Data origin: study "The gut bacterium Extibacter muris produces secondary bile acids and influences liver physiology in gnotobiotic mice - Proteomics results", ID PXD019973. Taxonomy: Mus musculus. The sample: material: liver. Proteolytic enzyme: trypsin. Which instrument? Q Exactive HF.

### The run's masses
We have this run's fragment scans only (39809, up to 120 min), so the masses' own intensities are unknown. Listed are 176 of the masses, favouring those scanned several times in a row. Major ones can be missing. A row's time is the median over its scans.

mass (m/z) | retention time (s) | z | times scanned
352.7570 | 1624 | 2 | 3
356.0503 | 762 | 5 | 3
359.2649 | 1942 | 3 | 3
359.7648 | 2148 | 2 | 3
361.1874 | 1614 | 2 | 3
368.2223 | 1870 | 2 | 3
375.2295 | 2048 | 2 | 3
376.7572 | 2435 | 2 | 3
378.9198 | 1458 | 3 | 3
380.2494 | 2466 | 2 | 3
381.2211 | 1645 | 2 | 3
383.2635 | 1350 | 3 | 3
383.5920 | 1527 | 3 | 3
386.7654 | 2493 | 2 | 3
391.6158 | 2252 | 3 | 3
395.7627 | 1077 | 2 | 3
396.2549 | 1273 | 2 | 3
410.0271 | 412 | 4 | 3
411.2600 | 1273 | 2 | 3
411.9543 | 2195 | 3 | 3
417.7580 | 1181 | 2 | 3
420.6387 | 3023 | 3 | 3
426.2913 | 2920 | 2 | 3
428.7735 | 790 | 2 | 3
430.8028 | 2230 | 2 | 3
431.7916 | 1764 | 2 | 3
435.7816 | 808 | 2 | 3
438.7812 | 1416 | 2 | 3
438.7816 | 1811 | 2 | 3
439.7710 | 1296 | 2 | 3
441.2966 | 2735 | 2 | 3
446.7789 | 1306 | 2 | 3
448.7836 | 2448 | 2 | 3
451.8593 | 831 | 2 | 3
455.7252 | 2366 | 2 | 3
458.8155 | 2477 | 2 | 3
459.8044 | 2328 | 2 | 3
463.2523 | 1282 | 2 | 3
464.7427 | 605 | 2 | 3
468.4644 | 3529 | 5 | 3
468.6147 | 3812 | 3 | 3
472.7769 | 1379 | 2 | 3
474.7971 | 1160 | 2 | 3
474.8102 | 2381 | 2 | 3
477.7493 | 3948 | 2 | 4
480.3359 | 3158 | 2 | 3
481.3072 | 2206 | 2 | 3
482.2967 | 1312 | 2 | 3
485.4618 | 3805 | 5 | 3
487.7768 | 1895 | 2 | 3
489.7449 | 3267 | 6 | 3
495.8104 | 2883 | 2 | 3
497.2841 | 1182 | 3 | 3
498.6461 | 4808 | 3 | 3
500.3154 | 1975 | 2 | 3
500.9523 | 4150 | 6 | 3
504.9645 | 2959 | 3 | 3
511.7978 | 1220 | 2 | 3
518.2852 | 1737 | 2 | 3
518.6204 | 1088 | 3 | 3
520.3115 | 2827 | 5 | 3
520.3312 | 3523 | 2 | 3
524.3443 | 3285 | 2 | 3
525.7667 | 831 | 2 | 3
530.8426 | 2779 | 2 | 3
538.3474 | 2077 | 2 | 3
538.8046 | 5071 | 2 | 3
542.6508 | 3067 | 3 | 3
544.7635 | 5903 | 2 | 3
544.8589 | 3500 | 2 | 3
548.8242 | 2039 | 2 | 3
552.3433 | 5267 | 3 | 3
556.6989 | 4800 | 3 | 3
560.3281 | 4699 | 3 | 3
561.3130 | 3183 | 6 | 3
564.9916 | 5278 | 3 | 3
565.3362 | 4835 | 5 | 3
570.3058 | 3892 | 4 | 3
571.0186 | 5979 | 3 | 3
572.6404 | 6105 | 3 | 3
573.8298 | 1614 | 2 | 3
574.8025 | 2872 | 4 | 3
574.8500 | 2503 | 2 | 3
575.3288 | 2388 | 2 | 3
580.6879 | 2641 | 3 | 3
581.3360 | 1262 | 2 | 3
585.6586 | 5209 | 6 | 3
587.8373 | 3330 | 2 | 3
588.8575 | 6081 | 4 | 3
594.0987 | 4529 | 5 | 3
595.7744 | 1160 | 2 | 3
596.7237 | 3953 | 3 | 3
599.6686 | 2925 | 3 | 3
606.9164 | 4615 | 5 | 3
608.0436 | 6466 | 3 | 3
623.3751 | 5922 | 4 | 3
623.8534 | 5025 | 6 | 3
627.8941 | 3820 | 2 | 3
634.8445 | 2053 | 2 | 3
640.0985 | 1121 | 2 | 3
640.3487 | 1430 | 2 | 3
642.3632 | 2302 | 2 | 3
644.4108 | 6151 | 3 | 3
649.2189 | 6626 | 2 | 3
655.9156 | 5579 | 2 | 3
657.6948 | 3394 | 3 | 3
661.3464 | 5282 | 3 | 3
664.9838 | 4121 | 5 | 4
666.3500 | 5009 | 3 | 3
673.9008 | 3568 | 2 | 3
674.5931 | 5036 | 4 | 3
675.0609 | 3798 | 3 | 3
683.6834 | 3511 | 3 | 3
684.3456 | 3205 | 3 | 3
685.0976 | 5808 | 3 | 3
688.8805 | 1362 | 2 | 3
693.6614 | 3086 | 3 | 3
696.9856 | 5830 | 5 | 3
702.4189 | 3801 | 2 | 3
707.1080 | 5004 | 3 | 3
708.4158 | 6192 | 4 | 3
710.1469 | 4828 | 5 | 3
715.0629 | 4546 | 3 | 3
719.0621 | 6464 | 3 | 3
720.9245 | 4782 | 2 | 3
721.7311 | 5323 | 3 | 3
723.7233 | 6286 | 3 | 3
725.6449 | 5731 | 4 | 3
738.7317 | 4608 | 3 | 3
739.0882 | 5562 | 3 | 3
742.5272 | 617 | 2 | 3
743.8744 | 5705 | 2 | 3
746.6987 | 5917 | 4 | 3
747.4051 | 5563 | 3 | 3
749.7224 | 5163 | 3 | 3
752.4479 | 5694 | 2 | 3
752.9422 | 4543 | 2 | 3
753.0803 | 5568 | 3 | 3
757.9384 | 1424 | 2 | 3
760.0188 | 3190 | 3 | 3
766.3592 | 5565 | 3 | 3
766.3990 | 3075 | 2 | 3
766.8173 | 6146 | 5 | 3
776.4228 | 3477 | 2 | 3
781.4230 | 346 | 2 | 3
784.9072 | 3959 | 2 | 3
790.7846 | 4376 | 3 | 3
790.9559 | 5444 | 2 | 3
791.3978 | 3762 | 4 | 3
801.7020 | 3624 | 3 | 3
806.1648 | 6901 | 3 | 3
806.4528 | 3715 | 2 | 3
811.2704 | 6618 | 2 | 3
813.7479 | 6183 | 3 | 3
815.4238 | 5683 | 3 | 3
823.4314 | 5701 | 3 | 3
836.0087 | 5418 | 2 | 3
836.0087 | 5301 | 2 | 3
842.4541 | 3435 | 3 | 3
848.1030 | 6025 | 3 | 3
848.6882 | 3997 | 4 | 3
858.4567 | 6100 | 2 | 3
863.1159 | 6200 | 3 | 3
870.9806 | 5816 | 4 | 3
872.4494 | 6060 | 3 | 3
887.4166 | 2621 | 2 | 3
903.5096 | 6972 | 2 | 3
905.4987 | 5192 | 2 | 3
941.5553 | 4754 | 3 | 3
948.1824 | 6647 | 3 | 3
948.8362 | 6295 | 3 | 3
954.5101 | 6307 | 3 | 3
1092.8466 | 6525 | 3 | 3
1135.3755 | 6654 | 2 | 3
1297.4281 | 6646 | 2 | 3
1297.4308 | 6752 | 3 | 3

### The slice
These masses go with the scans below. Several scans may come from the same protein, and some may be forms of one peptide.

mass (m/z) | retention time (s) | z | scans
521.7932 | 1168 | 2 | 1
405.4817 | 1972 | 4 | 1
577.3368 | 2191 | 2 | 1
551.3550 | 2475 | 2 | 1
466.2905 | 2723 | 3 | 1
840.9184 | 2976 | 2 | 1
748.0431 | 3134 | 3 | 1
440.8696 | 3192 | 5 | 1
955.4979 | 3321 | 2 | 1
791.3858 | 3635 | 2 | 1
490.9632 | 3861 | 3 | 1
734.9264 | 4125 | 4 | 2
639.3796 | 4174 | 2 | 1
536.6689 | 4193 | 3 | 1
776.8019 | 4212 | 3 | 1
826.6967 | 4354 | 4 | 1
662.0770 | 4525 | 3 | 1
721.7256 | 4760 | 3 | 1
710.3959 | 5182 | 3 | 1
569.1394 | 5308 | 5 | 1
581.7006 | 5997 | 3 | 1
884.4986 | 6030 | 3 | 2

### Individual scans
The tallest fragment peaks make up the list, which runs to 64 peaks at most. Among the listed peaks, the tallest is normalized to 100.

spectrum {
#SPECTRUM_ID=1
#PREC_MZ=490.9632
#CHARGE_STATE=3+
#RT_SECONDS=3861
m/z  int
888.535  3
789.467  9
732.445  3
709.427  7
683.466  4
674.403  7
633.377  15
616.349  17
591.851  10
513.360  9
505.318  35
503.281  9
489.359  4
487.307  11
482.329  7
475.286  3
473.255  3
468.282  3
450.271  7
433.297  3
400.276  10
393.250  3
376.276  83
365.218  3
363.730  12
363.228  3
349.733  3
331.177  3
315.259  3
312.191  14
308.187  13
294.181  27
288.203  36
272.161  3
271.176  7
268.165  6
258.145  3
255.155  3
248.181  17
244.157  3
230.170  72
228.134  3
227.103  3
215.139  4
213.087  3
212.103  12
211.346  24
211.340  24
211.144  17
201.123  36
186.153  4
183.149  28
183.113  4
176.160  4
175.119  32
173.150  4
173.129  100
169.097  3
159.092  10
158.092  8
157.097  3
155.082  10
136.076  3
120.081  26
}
Interpreted peaks: no assignments
Potential peptides: unassigned

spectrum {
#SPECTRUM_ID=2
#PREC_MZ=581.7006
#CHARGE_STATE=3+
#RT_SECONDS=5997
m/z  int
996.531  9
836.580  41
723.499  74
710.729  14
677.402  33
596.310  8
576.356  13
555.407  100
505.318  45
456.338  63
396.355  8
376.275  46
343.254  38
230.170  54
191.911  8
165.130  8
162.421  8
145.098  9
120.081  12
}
Interpreted peaks:
376.28 → y1+
505.32 → y2+
576.36 → y3+
677.40 → y4+
343.25 → b1+
456.34 → b2+
555.41 → b3+
723.50 → b5+
836.58 → b6+
230.17 → whole tag
Potential peptides:
#1 (+229.16)-ILVPALMVTAEK(+229.16)	0.99
Source protein: Bifunctional epoxide hydrolase 2 (Ephx2, P34914)

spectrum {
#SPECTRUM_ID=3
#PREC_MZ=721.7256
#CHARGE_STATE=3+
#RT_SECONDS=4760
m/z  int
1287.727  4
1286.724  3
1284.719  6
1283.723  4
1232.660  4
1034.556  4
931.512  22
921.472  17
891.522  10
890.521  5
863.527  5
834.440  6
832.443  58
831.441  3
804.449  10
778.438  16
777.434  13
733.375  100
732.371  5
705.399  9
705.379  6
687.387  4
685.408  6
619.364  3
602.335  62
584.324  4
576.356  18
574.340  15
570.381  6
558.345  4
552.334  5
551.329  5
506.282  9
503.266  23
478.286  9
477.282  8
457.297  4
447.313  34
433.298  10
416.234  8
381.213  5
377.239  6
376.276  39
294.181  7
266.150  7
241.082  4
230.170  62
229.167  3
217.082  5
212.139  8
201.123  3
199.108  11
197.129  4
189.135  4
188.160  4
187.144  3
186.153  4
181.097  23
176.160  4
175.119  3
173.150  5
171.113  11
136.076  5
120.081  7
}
Interpreted peaks:
376.28 → y1+
447.31 → y2+
576.36 → y3+
705.40 → y4+
834.44 → y5+
921.47 → y6+
1034.56 → y7+
1232.66 → y9+
416.23 → b2+
503.27 → b3+
602.34 → b4+
733.38 → b5+
832.44 → b6+
931.51 → b7+
558.35 → y3-H2O+
687.39 → y4-H2O+
584.32 → b4-H2O+
574.34 → a4+
705.38 → a5+
804.45 → a6+
171.11 → internal PT-CO
181.10 → internal PT-H2O
197.13 → internal VP
199.11 → internal PT
201.12 → internal LS
217.08 → internal ES
230.17 → whole tag
Potential peptides:
#1 (+229.16)-GESVMVVPTLSEEEAK(+229.16)	0.99
Source protein: Peroxiredoxin-6 (Prdx6, O08709)

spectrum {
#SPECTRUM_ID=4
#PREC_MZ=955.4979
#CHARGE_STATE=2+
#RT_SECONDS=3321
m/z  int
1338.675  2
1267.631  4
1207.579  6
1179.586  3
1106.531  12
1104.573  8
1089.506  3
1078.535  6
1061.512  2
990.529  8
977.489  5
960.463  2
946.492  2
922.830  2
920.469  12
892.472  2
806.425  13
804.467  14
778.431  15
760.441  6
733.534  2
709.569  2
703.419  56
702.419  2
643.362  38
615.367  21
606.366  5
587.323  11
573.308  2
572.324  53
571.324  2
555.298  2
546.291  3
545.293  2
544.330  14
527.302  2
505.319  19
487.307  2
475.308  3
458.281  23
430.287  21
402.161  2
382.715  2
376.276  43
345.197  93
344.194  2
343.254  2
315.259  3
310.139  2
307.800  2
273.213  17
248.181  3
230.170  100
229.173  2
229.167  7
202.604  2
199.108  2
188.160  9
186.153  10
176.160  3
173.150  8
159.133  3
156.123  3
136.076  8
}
Interpreted peaks:
376.28 → y1+
505.32 → y2+
606.37 → y3+
703.42 → y4+
804.47 → y5+
990.53 → y7+
1104.57 → y8+
1267.63 → y9+
1338.68 → y10+
345.20 → b1+
458.28 → b2+
572.32 → b3+
643.36 → b4+
806.43 → b5+
920.47 → b6+
977.49 → b7+
1106.53 → b8+
1207.58 → b9+
487.31 → y2-H2O+
555.30 → b3-NH3+
960.46 → b7-NH3+
1089.51 → b8-NH3+
430.29 → a2+
544.33 → a3+
615.37 → a4+
778.43 → a5+
892.47 → a6+
1078.54 → a8+
1179.59 → a9+
946.49 → parent-H2O++
199.11 → internal TP
402.16 → internal NGET
136.08 → imm. Y
230.17 → whole tag
Potential peptides:
#1 (+229.16)-DINAYNGETPTEK(+229.16)	0.99
Source protein: Peroxiredoxin-6 (Prdx6, O08709)

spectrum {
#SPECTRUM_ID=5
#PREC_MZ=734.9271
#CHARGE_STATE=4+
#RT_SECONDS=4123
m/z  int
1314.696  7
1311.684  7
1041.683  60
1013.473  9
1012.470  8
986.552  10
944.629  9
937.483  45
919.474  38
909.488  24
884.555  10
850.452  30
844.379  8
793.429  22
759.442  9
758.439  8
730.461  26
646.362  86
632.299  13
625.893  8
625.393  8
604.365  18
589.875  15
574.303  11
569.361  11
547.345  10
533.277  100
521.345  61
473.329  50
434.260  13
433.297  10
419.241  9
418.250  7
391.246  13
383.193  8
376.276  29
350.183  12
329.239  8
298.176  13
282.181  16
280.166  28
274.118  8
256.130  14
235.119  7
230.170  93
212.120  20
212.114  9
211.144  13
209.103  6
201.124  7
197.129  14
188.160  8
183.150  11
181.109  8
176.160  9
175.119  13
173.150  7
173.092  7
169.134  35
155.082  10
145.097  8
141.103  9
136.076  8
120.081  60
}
Interpreted peaks:
376.28 → y1+
473.33 → y2+
944.63 → y4+
1041.68 → y5+
521.35 → y5++
589.88 → y6++
625.39 → y7++
730.46 → y9++
418.25 → b2+
533.28 → b3+
646.36 → b4+
793.43 → b5+
850.45 → b6+
937.48 → b7+
919.47 → b7-H2O+
909.49 → a7+
145.10 → internal TA-CO
155.08 → internal TA-H2O
169.13 → internal PV-CO
173.09 → internal TA
181.11 → internal AH-CO
183.15 → internal PL-CO
197.13 → internal PV
201.12 → internal VT
209.10 → internal AH
211.14 → internal PL
235.12 → internal HP
280.17 → internal PVT-H2O
282.18 → internal APL
298.18 → internal PVT
419.24 → internal PLAH
569.36 → internal PNK(+229.16)
120.08 → imm. F
230.17 → whole tag
625.89 → y7++ isotope
Potential peptides:
#1 (+229.16)-TSDIFGSPVTATAPLAHPNK(+229.16)PK(+229.16)	0.99
Source protein: Jupiter microtubule associated homolog 2 (Jpt2, Q6PGH2)

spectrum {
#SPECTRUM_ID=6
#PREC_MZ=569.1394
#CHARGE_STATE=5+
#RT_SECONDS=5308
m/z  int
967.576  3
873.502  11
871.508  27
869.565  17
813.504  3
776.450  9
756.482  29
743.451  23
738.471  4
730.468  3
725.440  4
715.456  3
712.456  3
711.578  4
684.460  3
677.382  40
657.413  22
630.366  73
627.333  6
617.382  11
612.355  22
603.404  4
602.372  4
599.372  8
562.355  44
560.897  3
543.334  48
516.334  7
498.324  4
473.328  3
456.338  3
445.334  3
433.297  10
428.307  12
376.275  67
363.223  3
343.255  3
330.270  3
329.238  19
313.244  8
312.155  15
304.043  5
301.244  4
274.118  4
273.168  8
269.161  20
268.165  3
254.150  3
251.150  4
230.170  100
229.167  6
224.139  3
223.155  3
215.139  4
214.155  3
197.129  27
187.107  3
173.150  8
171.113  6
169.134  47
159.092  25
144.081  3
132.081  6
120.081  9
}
Interpreted peaks:
376.28 → y1+
562.36 → y2+
677.38 → y3+
776.45 → y4+
873.50 → y5+
329.24 → b1+
428.31 → b2+
543.33 → b3+
630.37 → b4+
743.45 → b5+
871.51 → b6+
273.17 → y2-NH3++
612.36 → b4-H2O+
725.44 → b5-H2O+
301.24 → a1+
602.37 → a4+
715.46 → a5+
169.13 → internal PV-CO
171.11 → internal VA
197.13 → internal PV
215.14 → internal LT
268.17 → internal PVA
312.16 → internal PVD
498.32 → internal GTK(+229.16)-H2O
516.33 → internal GTK(+229.16)
617.38 → internal TGTK(+229.16)
159.09 → imm. W
230.17 → whole tag
Potential peptides:
#1 (+229.16)-VVDSLQLTGTK(+229.16)PVATPVDWK(+229.16)	0.99
Source protein: Peroxiredoxin-6 (Prdx6, O08709)

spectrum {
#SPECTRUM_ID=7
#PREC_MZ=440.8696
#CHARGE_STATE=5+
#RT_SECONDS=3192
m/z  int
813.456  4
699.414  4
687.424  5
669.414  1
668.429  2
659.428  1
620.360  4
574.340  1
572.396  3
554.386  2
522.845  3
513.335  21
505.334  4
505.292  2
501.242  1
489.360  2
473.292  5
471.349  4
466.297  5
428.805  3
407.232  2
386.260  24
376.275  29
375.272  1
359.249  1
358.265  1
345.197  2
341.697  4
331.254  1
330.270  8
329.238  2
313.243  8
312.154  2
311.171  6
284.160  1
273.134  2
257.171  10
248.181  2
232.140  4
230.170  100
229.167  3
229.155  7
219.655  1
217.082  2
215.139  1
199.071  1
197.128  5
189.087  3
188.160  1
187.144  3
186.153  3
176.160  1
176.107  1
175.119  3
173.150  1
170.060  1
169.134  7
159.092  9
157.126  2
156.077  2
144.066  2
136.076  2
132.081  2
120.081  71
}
Interpreted peaks:
376.28 → y1+
513.34 → y2+
257.17 → y2++
699.41 → y3+
813.46 → y4+
407.23 → y4++
505.29 → y6++
505.33 → b2+
620.36 → b3+
358.27 → y1-H2O+
359.25 → y1-NH3+
341.70 → y3-NH3++
311.17 → internal PVN
554.39 → internal K(+229.16)PV
572.40 → internal TIK(+229.16)
574.34 → internal K(+229.16)DT
668.43 → internal K(+229.16)PVN
687.42 → internal K(+229.16)DTI
120.08 → imm. F
159.09 → imm. W
230.17 → whole tag
Potential peptides:
#1 FK(+229.16)DTIK(+229.16)PVNWHK(+229.16)	0.99
Source protein: Cell cycle control protein 50A (Tmem30a, Q8VEK0)

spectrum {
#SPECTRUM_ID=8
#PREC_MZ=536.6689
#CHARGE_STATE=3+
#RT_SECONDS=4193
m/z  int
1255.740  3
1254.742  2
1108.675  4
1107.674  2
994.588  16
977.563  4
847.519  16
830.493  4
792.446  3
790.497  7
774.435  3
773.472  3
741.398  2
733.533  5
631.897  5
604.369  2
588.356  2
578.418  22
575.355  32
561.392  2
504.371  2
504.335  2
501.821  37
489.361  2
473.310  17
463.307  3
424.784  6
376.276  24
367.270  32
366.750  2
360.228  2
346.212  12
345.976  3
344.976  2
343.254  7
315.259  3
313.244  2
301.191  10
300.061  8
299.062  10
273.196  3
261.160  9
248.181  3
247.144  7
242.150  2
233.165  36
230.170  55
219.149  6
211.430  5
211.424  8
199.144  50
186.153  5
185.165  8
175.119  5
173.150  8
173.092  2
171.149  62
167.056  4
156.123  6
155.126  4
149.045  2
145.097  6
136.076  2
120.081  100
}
Interpreted peaks:
376.28 → y1+
733.53 → y2+
367.27 → y2++
424.78 → y3++
473.31 → y4++
501.82 → y5++
575.36 → y6++
631.90 → y7++
199.14 → b2+
346.21 → b3+
588.36 → b5-H2O+
171.15 → a2+
219.15 → internal VF-CO
233.17 → internal FI-CO
247.14 → internal VF
261.16 → internal FI
360.23 → internal VFI
120.08 → imm. F
230.17 → whole tag
Potential peptides:
#1 VVFIFGPDK(+229.16)K(+229.16)	0.99
Source protein: Peroxiredoxin-6 (Prdx6, O08709)

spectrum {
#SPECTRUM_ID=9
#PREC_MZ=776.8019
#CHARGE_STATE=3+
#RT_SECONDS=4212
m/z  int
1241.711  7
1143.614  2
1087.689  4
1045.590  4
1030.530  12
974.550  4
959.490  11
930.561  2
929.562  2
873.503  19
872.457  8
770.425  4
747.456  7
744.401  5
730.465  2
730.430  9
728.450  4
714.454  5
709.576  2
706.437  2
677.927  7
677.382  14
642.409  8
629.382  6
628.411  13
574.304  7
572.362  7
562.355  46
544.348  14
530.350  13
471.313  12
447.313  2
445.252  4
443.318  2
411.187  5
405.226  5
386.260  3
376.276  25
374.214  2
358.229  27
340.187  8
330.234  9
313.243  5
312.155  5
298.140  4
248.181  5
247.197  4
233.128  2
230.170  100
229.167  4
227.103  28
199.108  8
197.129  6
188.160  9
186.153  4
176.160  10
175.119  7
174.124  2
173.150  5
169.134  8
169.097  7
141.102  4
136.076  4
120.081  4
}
Compared with scan 6, this peptide measures about 513.28 Da lighter. Shared peaks include scan 6's y1+, y2+, y3+ and y5+. Shifted by that mass: that scan's b6+ to 358.23 (b1+ here).
Interpreted peaks:
376.28 → y1+
562.36 → y2+
677.38 → y3+
873.50 → y5+
974.55 → y6+
1045.59 → y7+
1241.71 → y9+
358.23 → b1+
471.31 → b2+
572.36 → b3+
629.38 → b4+
730.43 → b5+
1087.69 → b6+
544.35 → b6++
642.41 → b8++
677.93 → b9++
728.45 → b10++
330.23 → a1+
443.32 → a2+
312.16 → internal PVD
230.17 → whole tag
Potential peptides:
#1 (+229.16)-QLTGTK(+229.16)PVATPVDWK(+229.16)	0.99
Source protein: Peroxiredoxin-6 (Prdx6, O08709)

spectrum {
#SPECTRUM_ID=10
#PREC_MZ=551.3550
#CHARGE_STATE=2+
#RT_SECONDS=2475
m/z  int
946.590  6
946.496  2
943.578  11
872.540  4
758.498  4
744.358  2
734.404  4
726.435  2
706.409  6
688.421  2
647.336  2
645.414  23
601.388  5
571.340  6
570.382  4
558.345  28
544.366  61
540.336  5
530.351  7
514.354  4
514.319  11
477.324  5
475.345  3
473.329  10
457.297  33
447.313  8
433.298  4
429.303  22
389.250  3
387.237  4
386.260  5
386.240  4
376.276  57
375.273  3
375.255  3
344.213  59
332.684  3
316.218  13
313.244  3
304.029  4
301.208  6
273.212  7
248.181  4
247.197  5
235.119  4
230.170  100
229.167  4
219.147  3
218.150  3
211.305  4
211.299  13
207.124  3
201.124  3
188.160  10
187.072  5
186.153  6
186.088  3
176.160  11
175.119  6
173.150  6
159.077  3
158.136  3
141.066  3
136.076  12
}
Interpreted peaks:
376.28 → y1+
473.33 → y2+
544.37 → y3+
645.41 → y4+
301.21 → b1+
457.30 → b3+
558.35 → b4+
726.44 → b6+
540.34 → b4-H2O+
273.21 → a1+
429.30 → a3+
530.35 → a4+
230.17 → whole tag
Potential peptides:
#1 (+229.16)-AGVTAPK(+229.16)	0.95
Source protein: Ankyrin repeat and LEM domain-containing protein 2 (Ankle2, Q6P1H6)

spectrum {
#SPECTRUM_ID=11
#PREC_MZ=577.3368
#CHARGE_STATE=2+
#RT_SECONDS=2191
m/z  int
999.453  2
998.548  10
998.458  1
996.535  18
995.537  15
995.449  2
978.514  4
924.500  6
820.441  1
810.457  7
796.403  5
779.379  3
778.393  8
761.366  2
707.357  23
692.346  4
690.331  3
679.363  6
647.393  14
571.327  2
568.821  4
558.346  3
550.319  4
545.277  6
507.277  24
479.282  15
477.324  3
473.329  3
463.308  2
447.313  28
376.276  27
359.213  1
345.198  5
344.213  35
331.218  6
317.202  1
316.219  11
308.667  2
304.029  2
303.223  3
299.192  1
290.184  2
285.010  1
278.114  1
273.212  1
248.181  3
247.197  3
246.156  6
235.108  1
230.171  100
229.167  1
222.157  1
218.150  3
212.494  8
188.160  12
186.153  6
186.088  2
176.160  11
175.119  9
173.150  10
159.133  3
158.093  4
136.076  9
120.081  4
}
Interpreted peaks: no assignments
Potential peptides: not identified

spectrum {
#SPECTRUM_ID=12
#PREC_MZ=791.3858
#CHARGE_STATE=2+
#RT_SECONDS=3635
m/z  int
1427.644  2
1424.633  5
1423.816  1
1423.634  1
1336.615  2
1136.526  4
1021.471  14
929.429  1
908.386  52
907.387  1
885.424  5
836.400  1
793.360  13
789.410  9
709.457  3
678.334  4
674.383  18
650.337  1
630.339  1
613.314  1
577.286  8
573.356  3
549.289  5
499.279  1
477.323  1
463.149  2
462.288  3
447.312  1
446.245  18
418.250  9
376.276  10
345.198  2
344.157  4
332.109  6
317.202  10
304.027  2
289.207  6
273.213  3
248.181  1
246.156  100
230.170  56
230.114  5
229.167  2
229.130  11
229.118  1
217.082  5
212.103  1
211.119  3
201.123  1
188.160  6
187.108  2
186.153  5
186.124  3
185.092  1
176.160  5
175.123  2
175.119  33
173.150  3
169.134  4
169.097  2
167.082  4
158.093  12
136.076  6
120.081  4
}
Interpreted peaks:
175.12 → y1+
246.16 → y2+
674.38 → y6+
789.41 → y7+
1136.53 → y10+
317.20 → b1+
446.25 → b2+
577.29 → b3+
678.33 → b4+
793.36 → b5+
908.39 → b6+
1021.47 → b7+
1336.62 → b10+
158.09 → y1-NH3+
229.13 → y2-NH3+
344.16 → y3-NH3+
289.21 → a1+
418.25 → a2+
549.29 → a3+
650.34 → a4+
201.12 → internal VT
217.08 → internal TD
229.12 → internal DL
332.11 → internal TDD
463.15 → internal MTDD
230.17 → whole tag
Potential peptides:
#1 (+229.16)-SEMTDDLVTDAR	0.99
Source protein: FAD-linked sulfhydryl oxidase ALR (Gfer, P56213)

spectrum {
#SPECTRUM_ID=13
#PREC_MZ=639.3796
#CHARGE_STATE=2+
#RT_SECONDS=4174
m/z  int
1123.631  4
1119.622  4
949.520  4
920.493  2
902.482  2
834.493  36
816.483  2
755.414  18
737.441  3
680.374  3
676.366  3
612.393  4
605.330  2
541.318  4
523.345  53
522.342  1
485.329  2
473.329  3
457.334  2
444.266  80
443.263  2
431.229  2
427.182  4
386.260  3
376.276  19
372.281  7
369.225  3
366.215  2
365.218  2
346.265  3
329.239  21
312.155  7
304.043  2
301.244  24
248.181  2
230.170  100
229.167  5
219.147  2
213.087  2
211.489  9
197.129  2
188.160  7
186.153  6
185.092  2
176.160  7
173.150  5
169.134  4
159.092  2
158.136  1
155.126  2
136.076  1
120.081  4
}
Interpreted peaks:
376.28 → y1+
473.33 → y2+
737.44 → y4+
369.23 → y4++
834.49 → y5+
949.52 → y6+
329.24 → b1+
444.27 → b2+
541.32 → b3+
902.48 → b6+
816.48 → y5-H2O+
301.24 → a1+
185.09 → internal DP-CO
213.09 → internal DP
136.08 → imm. Y
230.17 → whole tag
Potential peptides:
#1 (+229.16)-VDPTYPK(+229.16)	0.50
#2 (+229.16)-DVPTYPK(+229.16)	0.25

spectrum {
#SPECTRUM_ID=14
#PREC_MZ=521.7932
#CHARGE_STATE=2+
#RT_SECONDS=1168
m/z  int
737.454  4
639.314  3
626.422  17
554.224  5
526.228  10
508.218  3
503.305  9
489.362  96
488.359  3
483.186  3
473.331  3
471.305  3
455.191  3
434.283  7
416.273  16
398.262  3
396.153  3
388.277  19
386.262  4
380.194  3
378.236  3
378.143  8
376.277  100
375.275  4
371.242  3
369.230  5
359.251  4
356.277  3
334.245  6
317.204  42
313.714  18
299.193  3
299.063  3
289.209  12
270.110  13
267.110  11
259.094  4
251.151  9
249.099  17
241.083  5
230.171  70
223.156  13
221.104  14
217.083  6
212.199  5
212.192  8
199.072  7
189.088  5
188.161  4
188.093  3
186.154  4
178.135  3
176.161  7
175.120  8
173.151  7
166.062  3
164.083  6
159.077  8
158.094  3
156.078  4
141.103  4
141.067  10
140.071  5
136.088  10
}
Interpreted peaks:
376.28 → y1+
489.36 → y2+
259.09 → b2+
483.19 → b4+
554.22 → b5+
359.25 → y1-NH3+
241.08 → b2-H2O+
455.19 → a4+
526.23 → a5+
230.17 → whole tag
Potential peptides:
#1 (+42.01)-DTSHAIK(+229.16)	0.90
Source protein: Lymphocyte antigen 6I (Ly6i, Q9WU67)

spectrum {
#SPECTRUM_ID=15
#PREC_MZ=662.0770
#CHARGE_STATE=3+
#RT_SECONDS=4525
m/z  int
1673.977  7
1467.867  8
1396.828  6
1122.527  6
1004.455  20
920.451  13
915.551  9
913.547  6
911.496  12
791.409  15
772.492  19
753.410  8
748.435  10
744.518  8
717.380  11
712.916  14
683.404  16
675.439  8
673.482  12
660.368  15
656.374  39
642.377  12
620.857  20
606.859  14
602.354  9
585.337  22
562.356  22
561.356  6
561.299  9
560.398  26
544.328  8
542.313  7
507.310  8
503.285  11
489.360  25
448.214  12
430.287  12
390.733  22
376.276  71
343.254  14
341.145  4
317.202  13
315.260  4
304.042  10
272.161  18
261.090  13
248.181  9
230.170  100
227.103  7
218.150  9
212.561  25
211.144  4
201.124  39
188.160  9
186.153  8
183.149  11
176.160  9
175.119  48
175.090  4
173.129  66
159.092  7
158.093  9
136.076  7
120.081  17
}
Interpreted peaks:
376.28 → y1+
489.36 → y2+
560.40 → y3+
673.48 → y4+
744.52 → y5+
317.20 → b1+
430.29 → b2+
544.33 → b3+
585.34 → b8++
620.86 → b9++
656.37 → b10++
712.92 → b11++
748.44 → b12++
683.40 → b4-NH3+
390.73 → b5-NH3++
911.50 → b6-NH3+
230.17 → whole tag
Potential peptides:
#1 (+229.16)-SINRPMLQAAIALK(+229.16)	0.99
Source protein: Bifunctional epoxide hydrolase 2 (Ephx2, P34914)

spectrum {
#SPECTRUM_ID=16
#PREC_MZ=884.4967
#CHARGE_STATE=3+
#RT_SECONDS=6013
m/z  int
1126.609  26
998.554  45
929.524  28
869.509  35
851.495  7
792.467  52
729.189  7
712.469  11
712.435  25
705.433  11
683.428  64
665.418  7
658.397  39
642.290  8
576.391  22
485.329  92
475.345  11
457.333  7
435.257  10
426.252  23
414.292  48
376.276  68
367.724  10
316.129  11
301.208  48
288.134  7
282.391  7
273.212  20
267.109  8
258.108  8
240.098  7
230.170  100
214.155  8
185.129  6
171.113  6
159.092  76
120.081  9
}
Interpreted peaks:
376.28 → y1+
475.35 → y2+
576.39 → y3+
705.43 → y4+
792.47 → y5+
929.52 → y6+
301.21 → b1+
414.29 → b2+
485.33 → b3+
683.43 → b5+
869.51 → b6+
998.55 → b7+
1126.61 → b8+
665.42 → b5-H2O+
851.50 → b6-H2O+
273.21 → a1+
457.33 → a3+
171.11 → internal LG
185.13 → internal LA
240.10 → internal EQ-H2O
258.11 → internal EQ
267.11 → internal EH
288.13 → internal TW
316.13 → internal WE
642.29 → internal PTWEQ
159.09 → imm. W
230.17 → whole tag
Potential peptides:
#1 (+229.16)-ALAPTWEQLALGLEHSETVK(+229.16)	0.99
Source protein: Thioredoxin domain-containing protein 5 (Txndc5, Q91W90)

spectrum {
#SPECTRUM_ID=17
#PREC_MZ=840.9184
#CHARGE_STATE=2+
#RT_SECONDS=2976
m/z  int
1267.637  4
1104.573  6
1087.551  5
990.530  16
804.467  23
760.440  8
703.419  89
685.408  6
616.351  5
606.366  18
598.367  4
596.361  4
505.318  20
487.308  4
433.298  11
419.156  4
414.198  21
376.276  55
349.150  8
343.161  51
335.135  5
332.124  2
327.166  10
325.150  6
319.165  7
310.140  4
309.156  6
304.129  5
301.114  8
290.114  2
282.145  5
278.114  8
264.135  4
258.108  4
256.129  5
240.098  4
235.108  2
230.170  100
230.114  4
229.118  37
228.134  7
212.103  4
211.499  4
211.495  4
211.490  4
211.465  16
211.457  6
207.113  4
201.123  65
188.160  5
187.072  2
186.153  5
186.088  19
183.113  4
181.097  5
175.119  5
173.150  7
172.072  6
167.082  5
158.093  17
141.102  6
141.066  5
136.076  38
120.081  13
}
Compared with scan 4, this peptide measures about 229.16 Da lighter. Shared peaks include that scan's y1+, y2+, y3+, y4+, y5+, y7+, y8+ and y9+. Shifted by that mass: that scan's b2+ to 229.12, b3+ to 343.16, b4+ to 414.20.
Interpreted peaks:
376.28 → y1+
505.32 → y2+
606.37 → y3+
703.42 → y4+
804.47 → y5+
990.53 → y7+
1104.57 → y8+
1267.64 → y9+
229.12 → b2+
343.16 → b3+
414.20 → b4+
487.31 → y2-H2O+
685.41 → y4-H2O+
1087.55 → y8-NH3+
325.15 → b3-H2O+
201.12 → a2+
158.09 → internal NA-CO
172.07 → internal NG
186.09 → internal NA
187.07 → internal GE
207.11 → internal AY-CO
228.13 → internal IN
235.11 → internal AY
278.11 → internal YN
301.11 → internal NGE
335.14 → internal YNG
349.15 → internal NAY
136.08 → imm. Y
230.17 → whole tag
Potential peptides:
#1 DINAYNGETPTEK(+229.16)	0.99
Source protein: Peroxiredoxin-6 (Prdx6, O08709)

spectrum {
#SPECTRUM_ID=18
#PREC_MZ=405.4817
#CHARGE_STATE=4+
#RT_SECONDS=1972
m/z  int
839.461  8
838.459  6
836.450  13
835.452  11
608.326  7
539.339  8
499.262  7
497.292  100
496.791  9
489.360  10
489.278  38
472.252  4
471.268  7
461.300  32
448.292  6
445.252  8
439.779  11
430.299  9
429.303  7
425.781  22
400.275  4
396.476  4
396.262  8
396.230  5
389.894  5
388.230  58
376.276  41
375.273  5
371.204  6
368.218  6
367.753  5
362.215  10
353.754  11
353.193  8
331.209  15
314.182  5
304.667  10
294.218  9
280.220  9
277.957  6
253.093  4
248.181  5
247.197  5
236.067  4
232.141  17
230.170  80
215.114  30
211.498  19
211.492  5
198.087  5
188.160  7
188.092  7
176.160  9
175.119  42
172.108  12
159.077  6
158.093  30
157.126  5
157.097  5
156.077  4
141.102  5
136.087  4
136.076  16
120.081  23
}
Interpreted peaks:
175.12 → y1+
232.14 → y2+
331.21 → y3+
388.23 → y4+
489.28 → y5+
294.22 → b1++
367.75 → b2++
396.26 → b3++
439.78 → b4++
497.29 → b5++
158.09 → y1-NH3+
215.11 → y2-NH3+
314.18 → y3-NH3+
371.20 → y4-NH3+
471.27 → y5-H2O+
472.25 → y5-NH3+
608.33 → y6-H2O+
304.67 → y6-H2O++
157.10 → internal GV
159.08 → internal TG
253.09 → internal DH
120.08 → imm. F
230.17 → whole tag
Potential peptides:
#1 (+229.16)-K(+229.16)FGSDHTGVGR	0.99
Source protein: Shiftless antiviral inhibitor of ribosomal frameshifting protein homolog (Shfl, Q8CAK3)

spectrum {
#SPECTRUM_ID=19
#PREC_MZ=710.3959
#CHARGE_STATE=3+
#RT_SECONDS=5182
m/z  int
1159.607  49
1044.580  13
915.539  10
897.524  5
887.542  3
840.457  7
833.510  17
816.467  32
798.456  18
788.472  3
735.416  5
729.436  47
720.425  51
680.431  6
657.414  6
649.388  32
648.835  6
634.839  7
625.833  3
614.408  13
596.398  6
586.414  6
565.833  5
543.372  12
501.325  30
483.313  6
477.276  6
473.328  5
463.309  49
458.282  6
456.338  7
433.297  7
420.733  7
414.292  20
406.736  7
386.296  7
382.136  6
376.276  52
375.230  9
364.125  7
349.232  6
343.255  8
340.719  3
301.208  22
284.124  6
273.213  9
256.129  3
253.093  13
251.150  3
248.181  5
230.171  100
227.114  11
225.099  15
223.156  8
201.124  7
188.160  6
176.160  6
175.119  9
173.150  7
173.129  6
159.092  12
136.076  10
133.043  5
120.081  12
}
Interpreted peaks:
376.28 → y1+
463.31 → y2+
649.39 → y3+
720.43 → y4+
833.51 → y5+
301.21 → b1+
414.29 → b2+
501.33 → b3+
614.41 → b4+
729.44 → b5+
816.47 → b6+
915.54 → b7+
1044.58 → b8+
1159.61 → b9+
648.84 → b10++
223.16 → y2-H2O++
477.28 → y6-NH3++
483.31 → b3-H2O+
596.40 → b4-H2O+
798.46 → b6-H2O+
897.52 → b7-H2O+
273.21 → a1+
386.30 → a2+
473.33 → a3+
586.41 → a4+
788.47 → a6+
887.54 → a7+
173.13 → internal LS-CO
201.12 → internal LS
225.10 → internal DH-CO
251.15 → internal HL
253.09 → internal DH
364.13 → internal EDH-H2O
382.14 → internal EDH
159.09 → imm. W
230.17 → whole tag
Potential peptides:
#1 (+229.16)-ALSIDSVEDHLAWSK(+229.16)	0.99
Source protein: Peroxiredoxin-6 (Prdx6, O08709)

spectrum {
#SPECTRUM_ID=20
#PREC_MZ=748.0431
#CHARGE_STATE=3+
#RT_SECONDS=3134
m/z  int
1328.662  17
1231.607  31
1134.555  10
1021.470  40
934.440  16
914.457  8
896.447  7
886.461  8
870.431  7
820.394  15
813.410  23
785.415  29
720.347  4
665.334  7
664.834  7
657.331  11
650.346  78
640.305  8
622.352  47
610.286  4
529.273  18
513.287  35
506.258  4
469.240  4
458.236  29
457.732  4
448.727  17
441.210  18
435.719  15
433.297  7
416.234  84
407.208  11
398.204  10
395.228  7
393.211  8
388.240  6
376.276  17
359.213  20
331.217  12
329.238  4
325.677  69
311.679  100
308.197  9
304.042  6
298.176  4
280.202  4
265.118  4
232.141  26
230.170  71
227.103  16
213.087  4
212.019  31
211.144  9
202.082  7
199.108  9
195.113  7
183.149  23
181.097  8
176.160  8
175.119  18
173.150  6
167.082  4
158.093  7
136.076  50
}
Interpreted peaks:
175.12 → y1+
232.14 → y2+
181.10 → y3++
458.24 → y4+
529.27 → y5+
657.33 → y6+
820.39 → y7+
934.44 → y8+
1021.47 → y9+
1134.56 → y10+
1231.61 → y11+
1328.66 → y12+
664.83 → y12++
359.21 → b1+
416.23 → b2+
513.29 → b3+
650.35 → b4+
325.68 → b4++
813.41 → b5+
407.21 → b5++
914.46 → b6+
457.73 → b6++
506.26 → b7++
158.09 → y1-NH3+
441.21 → y4-NH3+
640.31 → y6-NH3+
398.20 → b5-H2O++
896.45 → b6-H2O+
448.73 → b6-H2O++
331.22 → a1+
388.24 → a2+
622.35 → a4+
785.42 → a5+
886.46 → a6+
183.15 → internal PI-CO
195.11 → internal PP
199.11 → internal TP
202.08 → internal SN
211.14 → internal PI
227.10 → internal PE
265.12 → internal YT
298.18 → internal PIS
308.20 → internal PPI
395.23 → internal PPIS
136.08 → imm. Y
230.17 → whole tag
665.33 → y12++ isotope
Potential peptides:
#1 (+229.16)-EGPHYTPPISNYQAPEGR	0.99
Source protein: Large ribosomal subunit protein mL40 (Mrpl40, Q9Z2Q5)

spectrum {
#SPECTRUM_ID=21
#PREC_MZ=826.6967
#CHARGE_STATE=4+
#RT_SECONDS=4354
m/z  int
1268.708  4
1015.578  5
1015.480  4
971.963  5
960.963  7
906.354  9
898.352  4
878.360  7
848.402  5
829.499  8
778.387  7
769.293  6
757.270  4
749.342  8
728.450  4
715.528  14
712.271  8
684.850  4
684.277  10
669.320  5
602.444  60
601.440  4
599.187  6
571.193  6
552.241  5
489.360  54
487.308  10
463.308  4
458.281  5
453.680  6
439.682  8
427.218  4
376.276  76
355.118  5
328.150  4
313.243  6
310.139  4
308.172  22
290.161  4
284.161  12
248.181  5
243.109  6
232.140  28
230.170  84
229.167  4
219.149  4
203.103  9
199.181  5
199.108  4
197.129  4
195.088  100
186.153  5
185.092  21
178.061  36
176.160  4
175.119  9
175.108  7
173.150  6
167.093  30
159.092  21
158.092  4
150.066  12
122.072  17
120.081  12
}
Interpreted peaks:
376.28 → y1+
489.36 → y2+
602.44 → y3+
715.53 → y4+
195.09 → b2+
308.17 → b3+
552.24 → b5+
712.27 → b6+
769.29 → b7+
906.35 → b8+
453.68 → b8++
960.96 → b14++
290.16 → b3-H2O+
167.09 → a2+
684.28 → a6+
878.36 → a8+
199.11 → internal PT
243.11 → internal NQ
310.14 → internal PTE-H2O
328.15 → internal PTE
355.12 → internal C(+57.02)GH
427.22 → internal PTEV
487.31 → internal EK(+229.16)
669.32 → internal PTEVNQ
728.45 → internal QIEK(+229.16)
159.09 → imm. W
230.17 → whole tag
Potential peptides:
#1 GHIEDC(+57.02)GHWTQIEK(+229.16)PTEVNQILIK(+229.16)	0.90
Source protein: Bifunctional epoxide hydrolase 2 (Ephx2, P34914)

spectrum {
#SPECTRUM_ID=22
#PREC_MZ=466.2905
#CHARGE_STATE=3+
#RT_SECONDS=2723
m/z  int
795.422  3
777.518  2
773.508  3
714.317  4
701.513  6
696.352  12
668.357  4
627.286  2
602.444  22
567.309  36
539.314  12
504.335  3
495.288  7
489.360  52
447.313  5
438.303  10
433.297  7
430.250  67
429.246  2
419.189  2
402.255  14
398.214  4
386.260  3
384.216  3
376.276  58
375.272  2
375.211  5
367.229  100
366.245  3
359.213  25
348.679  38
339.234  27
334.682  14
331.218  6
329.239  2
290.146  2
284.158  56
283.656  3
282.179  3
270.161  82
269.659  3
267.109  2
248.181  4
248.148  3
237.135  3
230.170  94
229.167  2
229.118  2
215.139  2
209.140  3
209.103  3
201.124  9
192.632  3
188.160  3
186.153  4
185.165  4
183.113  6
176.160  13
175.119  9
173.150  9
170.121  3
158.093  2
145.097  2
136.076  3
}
Interpreted peaks:
376.28 → y1+
489.36 → y2+
602.44 → y3+
701.51 → y4+
359.21 → b1+
430.25 → b2+
567.31 → b3+
284.16 → b3++
696.35 → b4+
348.68 → b4++
795.42 → b5+
398.21 → b5++
331.22 → a1+
402.26 → a2+
539.31 → a3+
668.36 → a4+
201.12 → internal EV-CO
209.10 → internal AH
229.12 → internal EV
267.11 → internal HE
230.17 → whole tag
Potential peptides:
#1 (+229.16)-EAHEVILK(+229.16)	0.99
Source protein: Glutathione S-transferase theta-1 (Gstt1, Q64471)

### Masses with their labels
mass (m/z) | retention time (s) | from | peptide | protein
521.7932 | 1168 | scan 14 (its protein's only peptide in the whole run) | (+42.01)-DTSHAIK(+229.16) | Ly6i (rests on one peptide)
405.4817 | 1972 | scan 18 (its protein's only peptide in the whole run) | (+229.16)-K(+229.16)FGSDHTGVGR | Shfl (rests on one peptide)
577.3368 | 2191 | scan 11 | unassigned | -
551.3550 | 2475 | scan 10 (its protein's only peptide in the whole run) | (+229.16)-AGVTAPK(+229.16) | Ankle2 (rests on one peptide)
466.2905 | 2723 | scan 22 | (+229.16)-EAHEVILK(+229.16) | Gstt1
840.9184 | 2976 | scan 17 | DINAYNGETPTEK(+229.16) | Prdx6
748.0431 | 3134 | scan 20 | (+229.16)-EGPHYTPPISNYQAPEGR | Mrpl40
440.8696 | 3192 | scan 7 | FK(+229.16)DTIK(+229.16)PVNWHK(+229.16) | Tmem30a
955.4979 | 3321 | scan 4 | (+229.16)-DINAYNGETPTEK(+229.16) | Prdx6
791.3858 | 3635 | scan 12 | (+229.16)-SEMTDDLVTDAR | Gfer
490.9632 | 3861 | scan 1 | unassigned | -
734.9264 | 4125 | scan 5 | (+229.16)-TSDIFGSPVTATAPLAHPNK(+229.16)PK(+229.16) | Jpt2
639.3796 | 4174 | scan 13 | (+229.16)-VDPTYPK(+229.16) (only a guess) | -
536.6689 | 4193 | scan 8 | VVFIFGPDK(+229.16)K(+229.16) | Prdx6
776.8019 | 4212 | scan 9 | (+229.16)-QLTGTK(+229.16)PVATPVDWK(+229.16) | Prdx6
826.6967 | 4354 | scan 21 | GHIEDC(+57.02)GHWTQIEK(+229.16)PTEVNQILIK(+229.16) | Ephx2
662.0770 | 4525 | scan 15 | (+229.16)-SINRPMLQAAIALK(+229.16) | Ephx2
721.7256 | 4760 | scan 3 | (+229.16)-GESVMVVPTLSEEEAK(+229.16) | Prdx6
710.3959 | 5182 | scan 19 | (+229.16)-ALSIDSVEDHLAWSK(+229.16) | Prdx6
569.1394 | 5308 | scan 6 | (+229.16)-VVDSLQLTGTK(+229.16)PVATPVDWK(+229.16) | Prdx6
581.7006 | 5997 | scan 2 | (+229.16)-ILVPALMVTAEK(+229.16) | Ephx2
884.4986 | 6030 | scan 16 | (+229.16)-ALAPTWEQLALGLEHSETVK(+229.16) | Txndc5

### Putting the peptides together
- Scans 2, 15 and 21: 3 peptides of Bifunctional epoxide hydrolase 2 (Ephx2, P34914). These scans cover residues 100-113, 483-494 and 516-539 of its 554 residues.
- Scans 3, 4, 6, 8, 9, 17 and 19: 6 peptides of Peroxiredoxin-6 (Prdx6, O08709). These scans cover residues 70-97, 133-142, 163-182 and 184-199 of its 224 residues.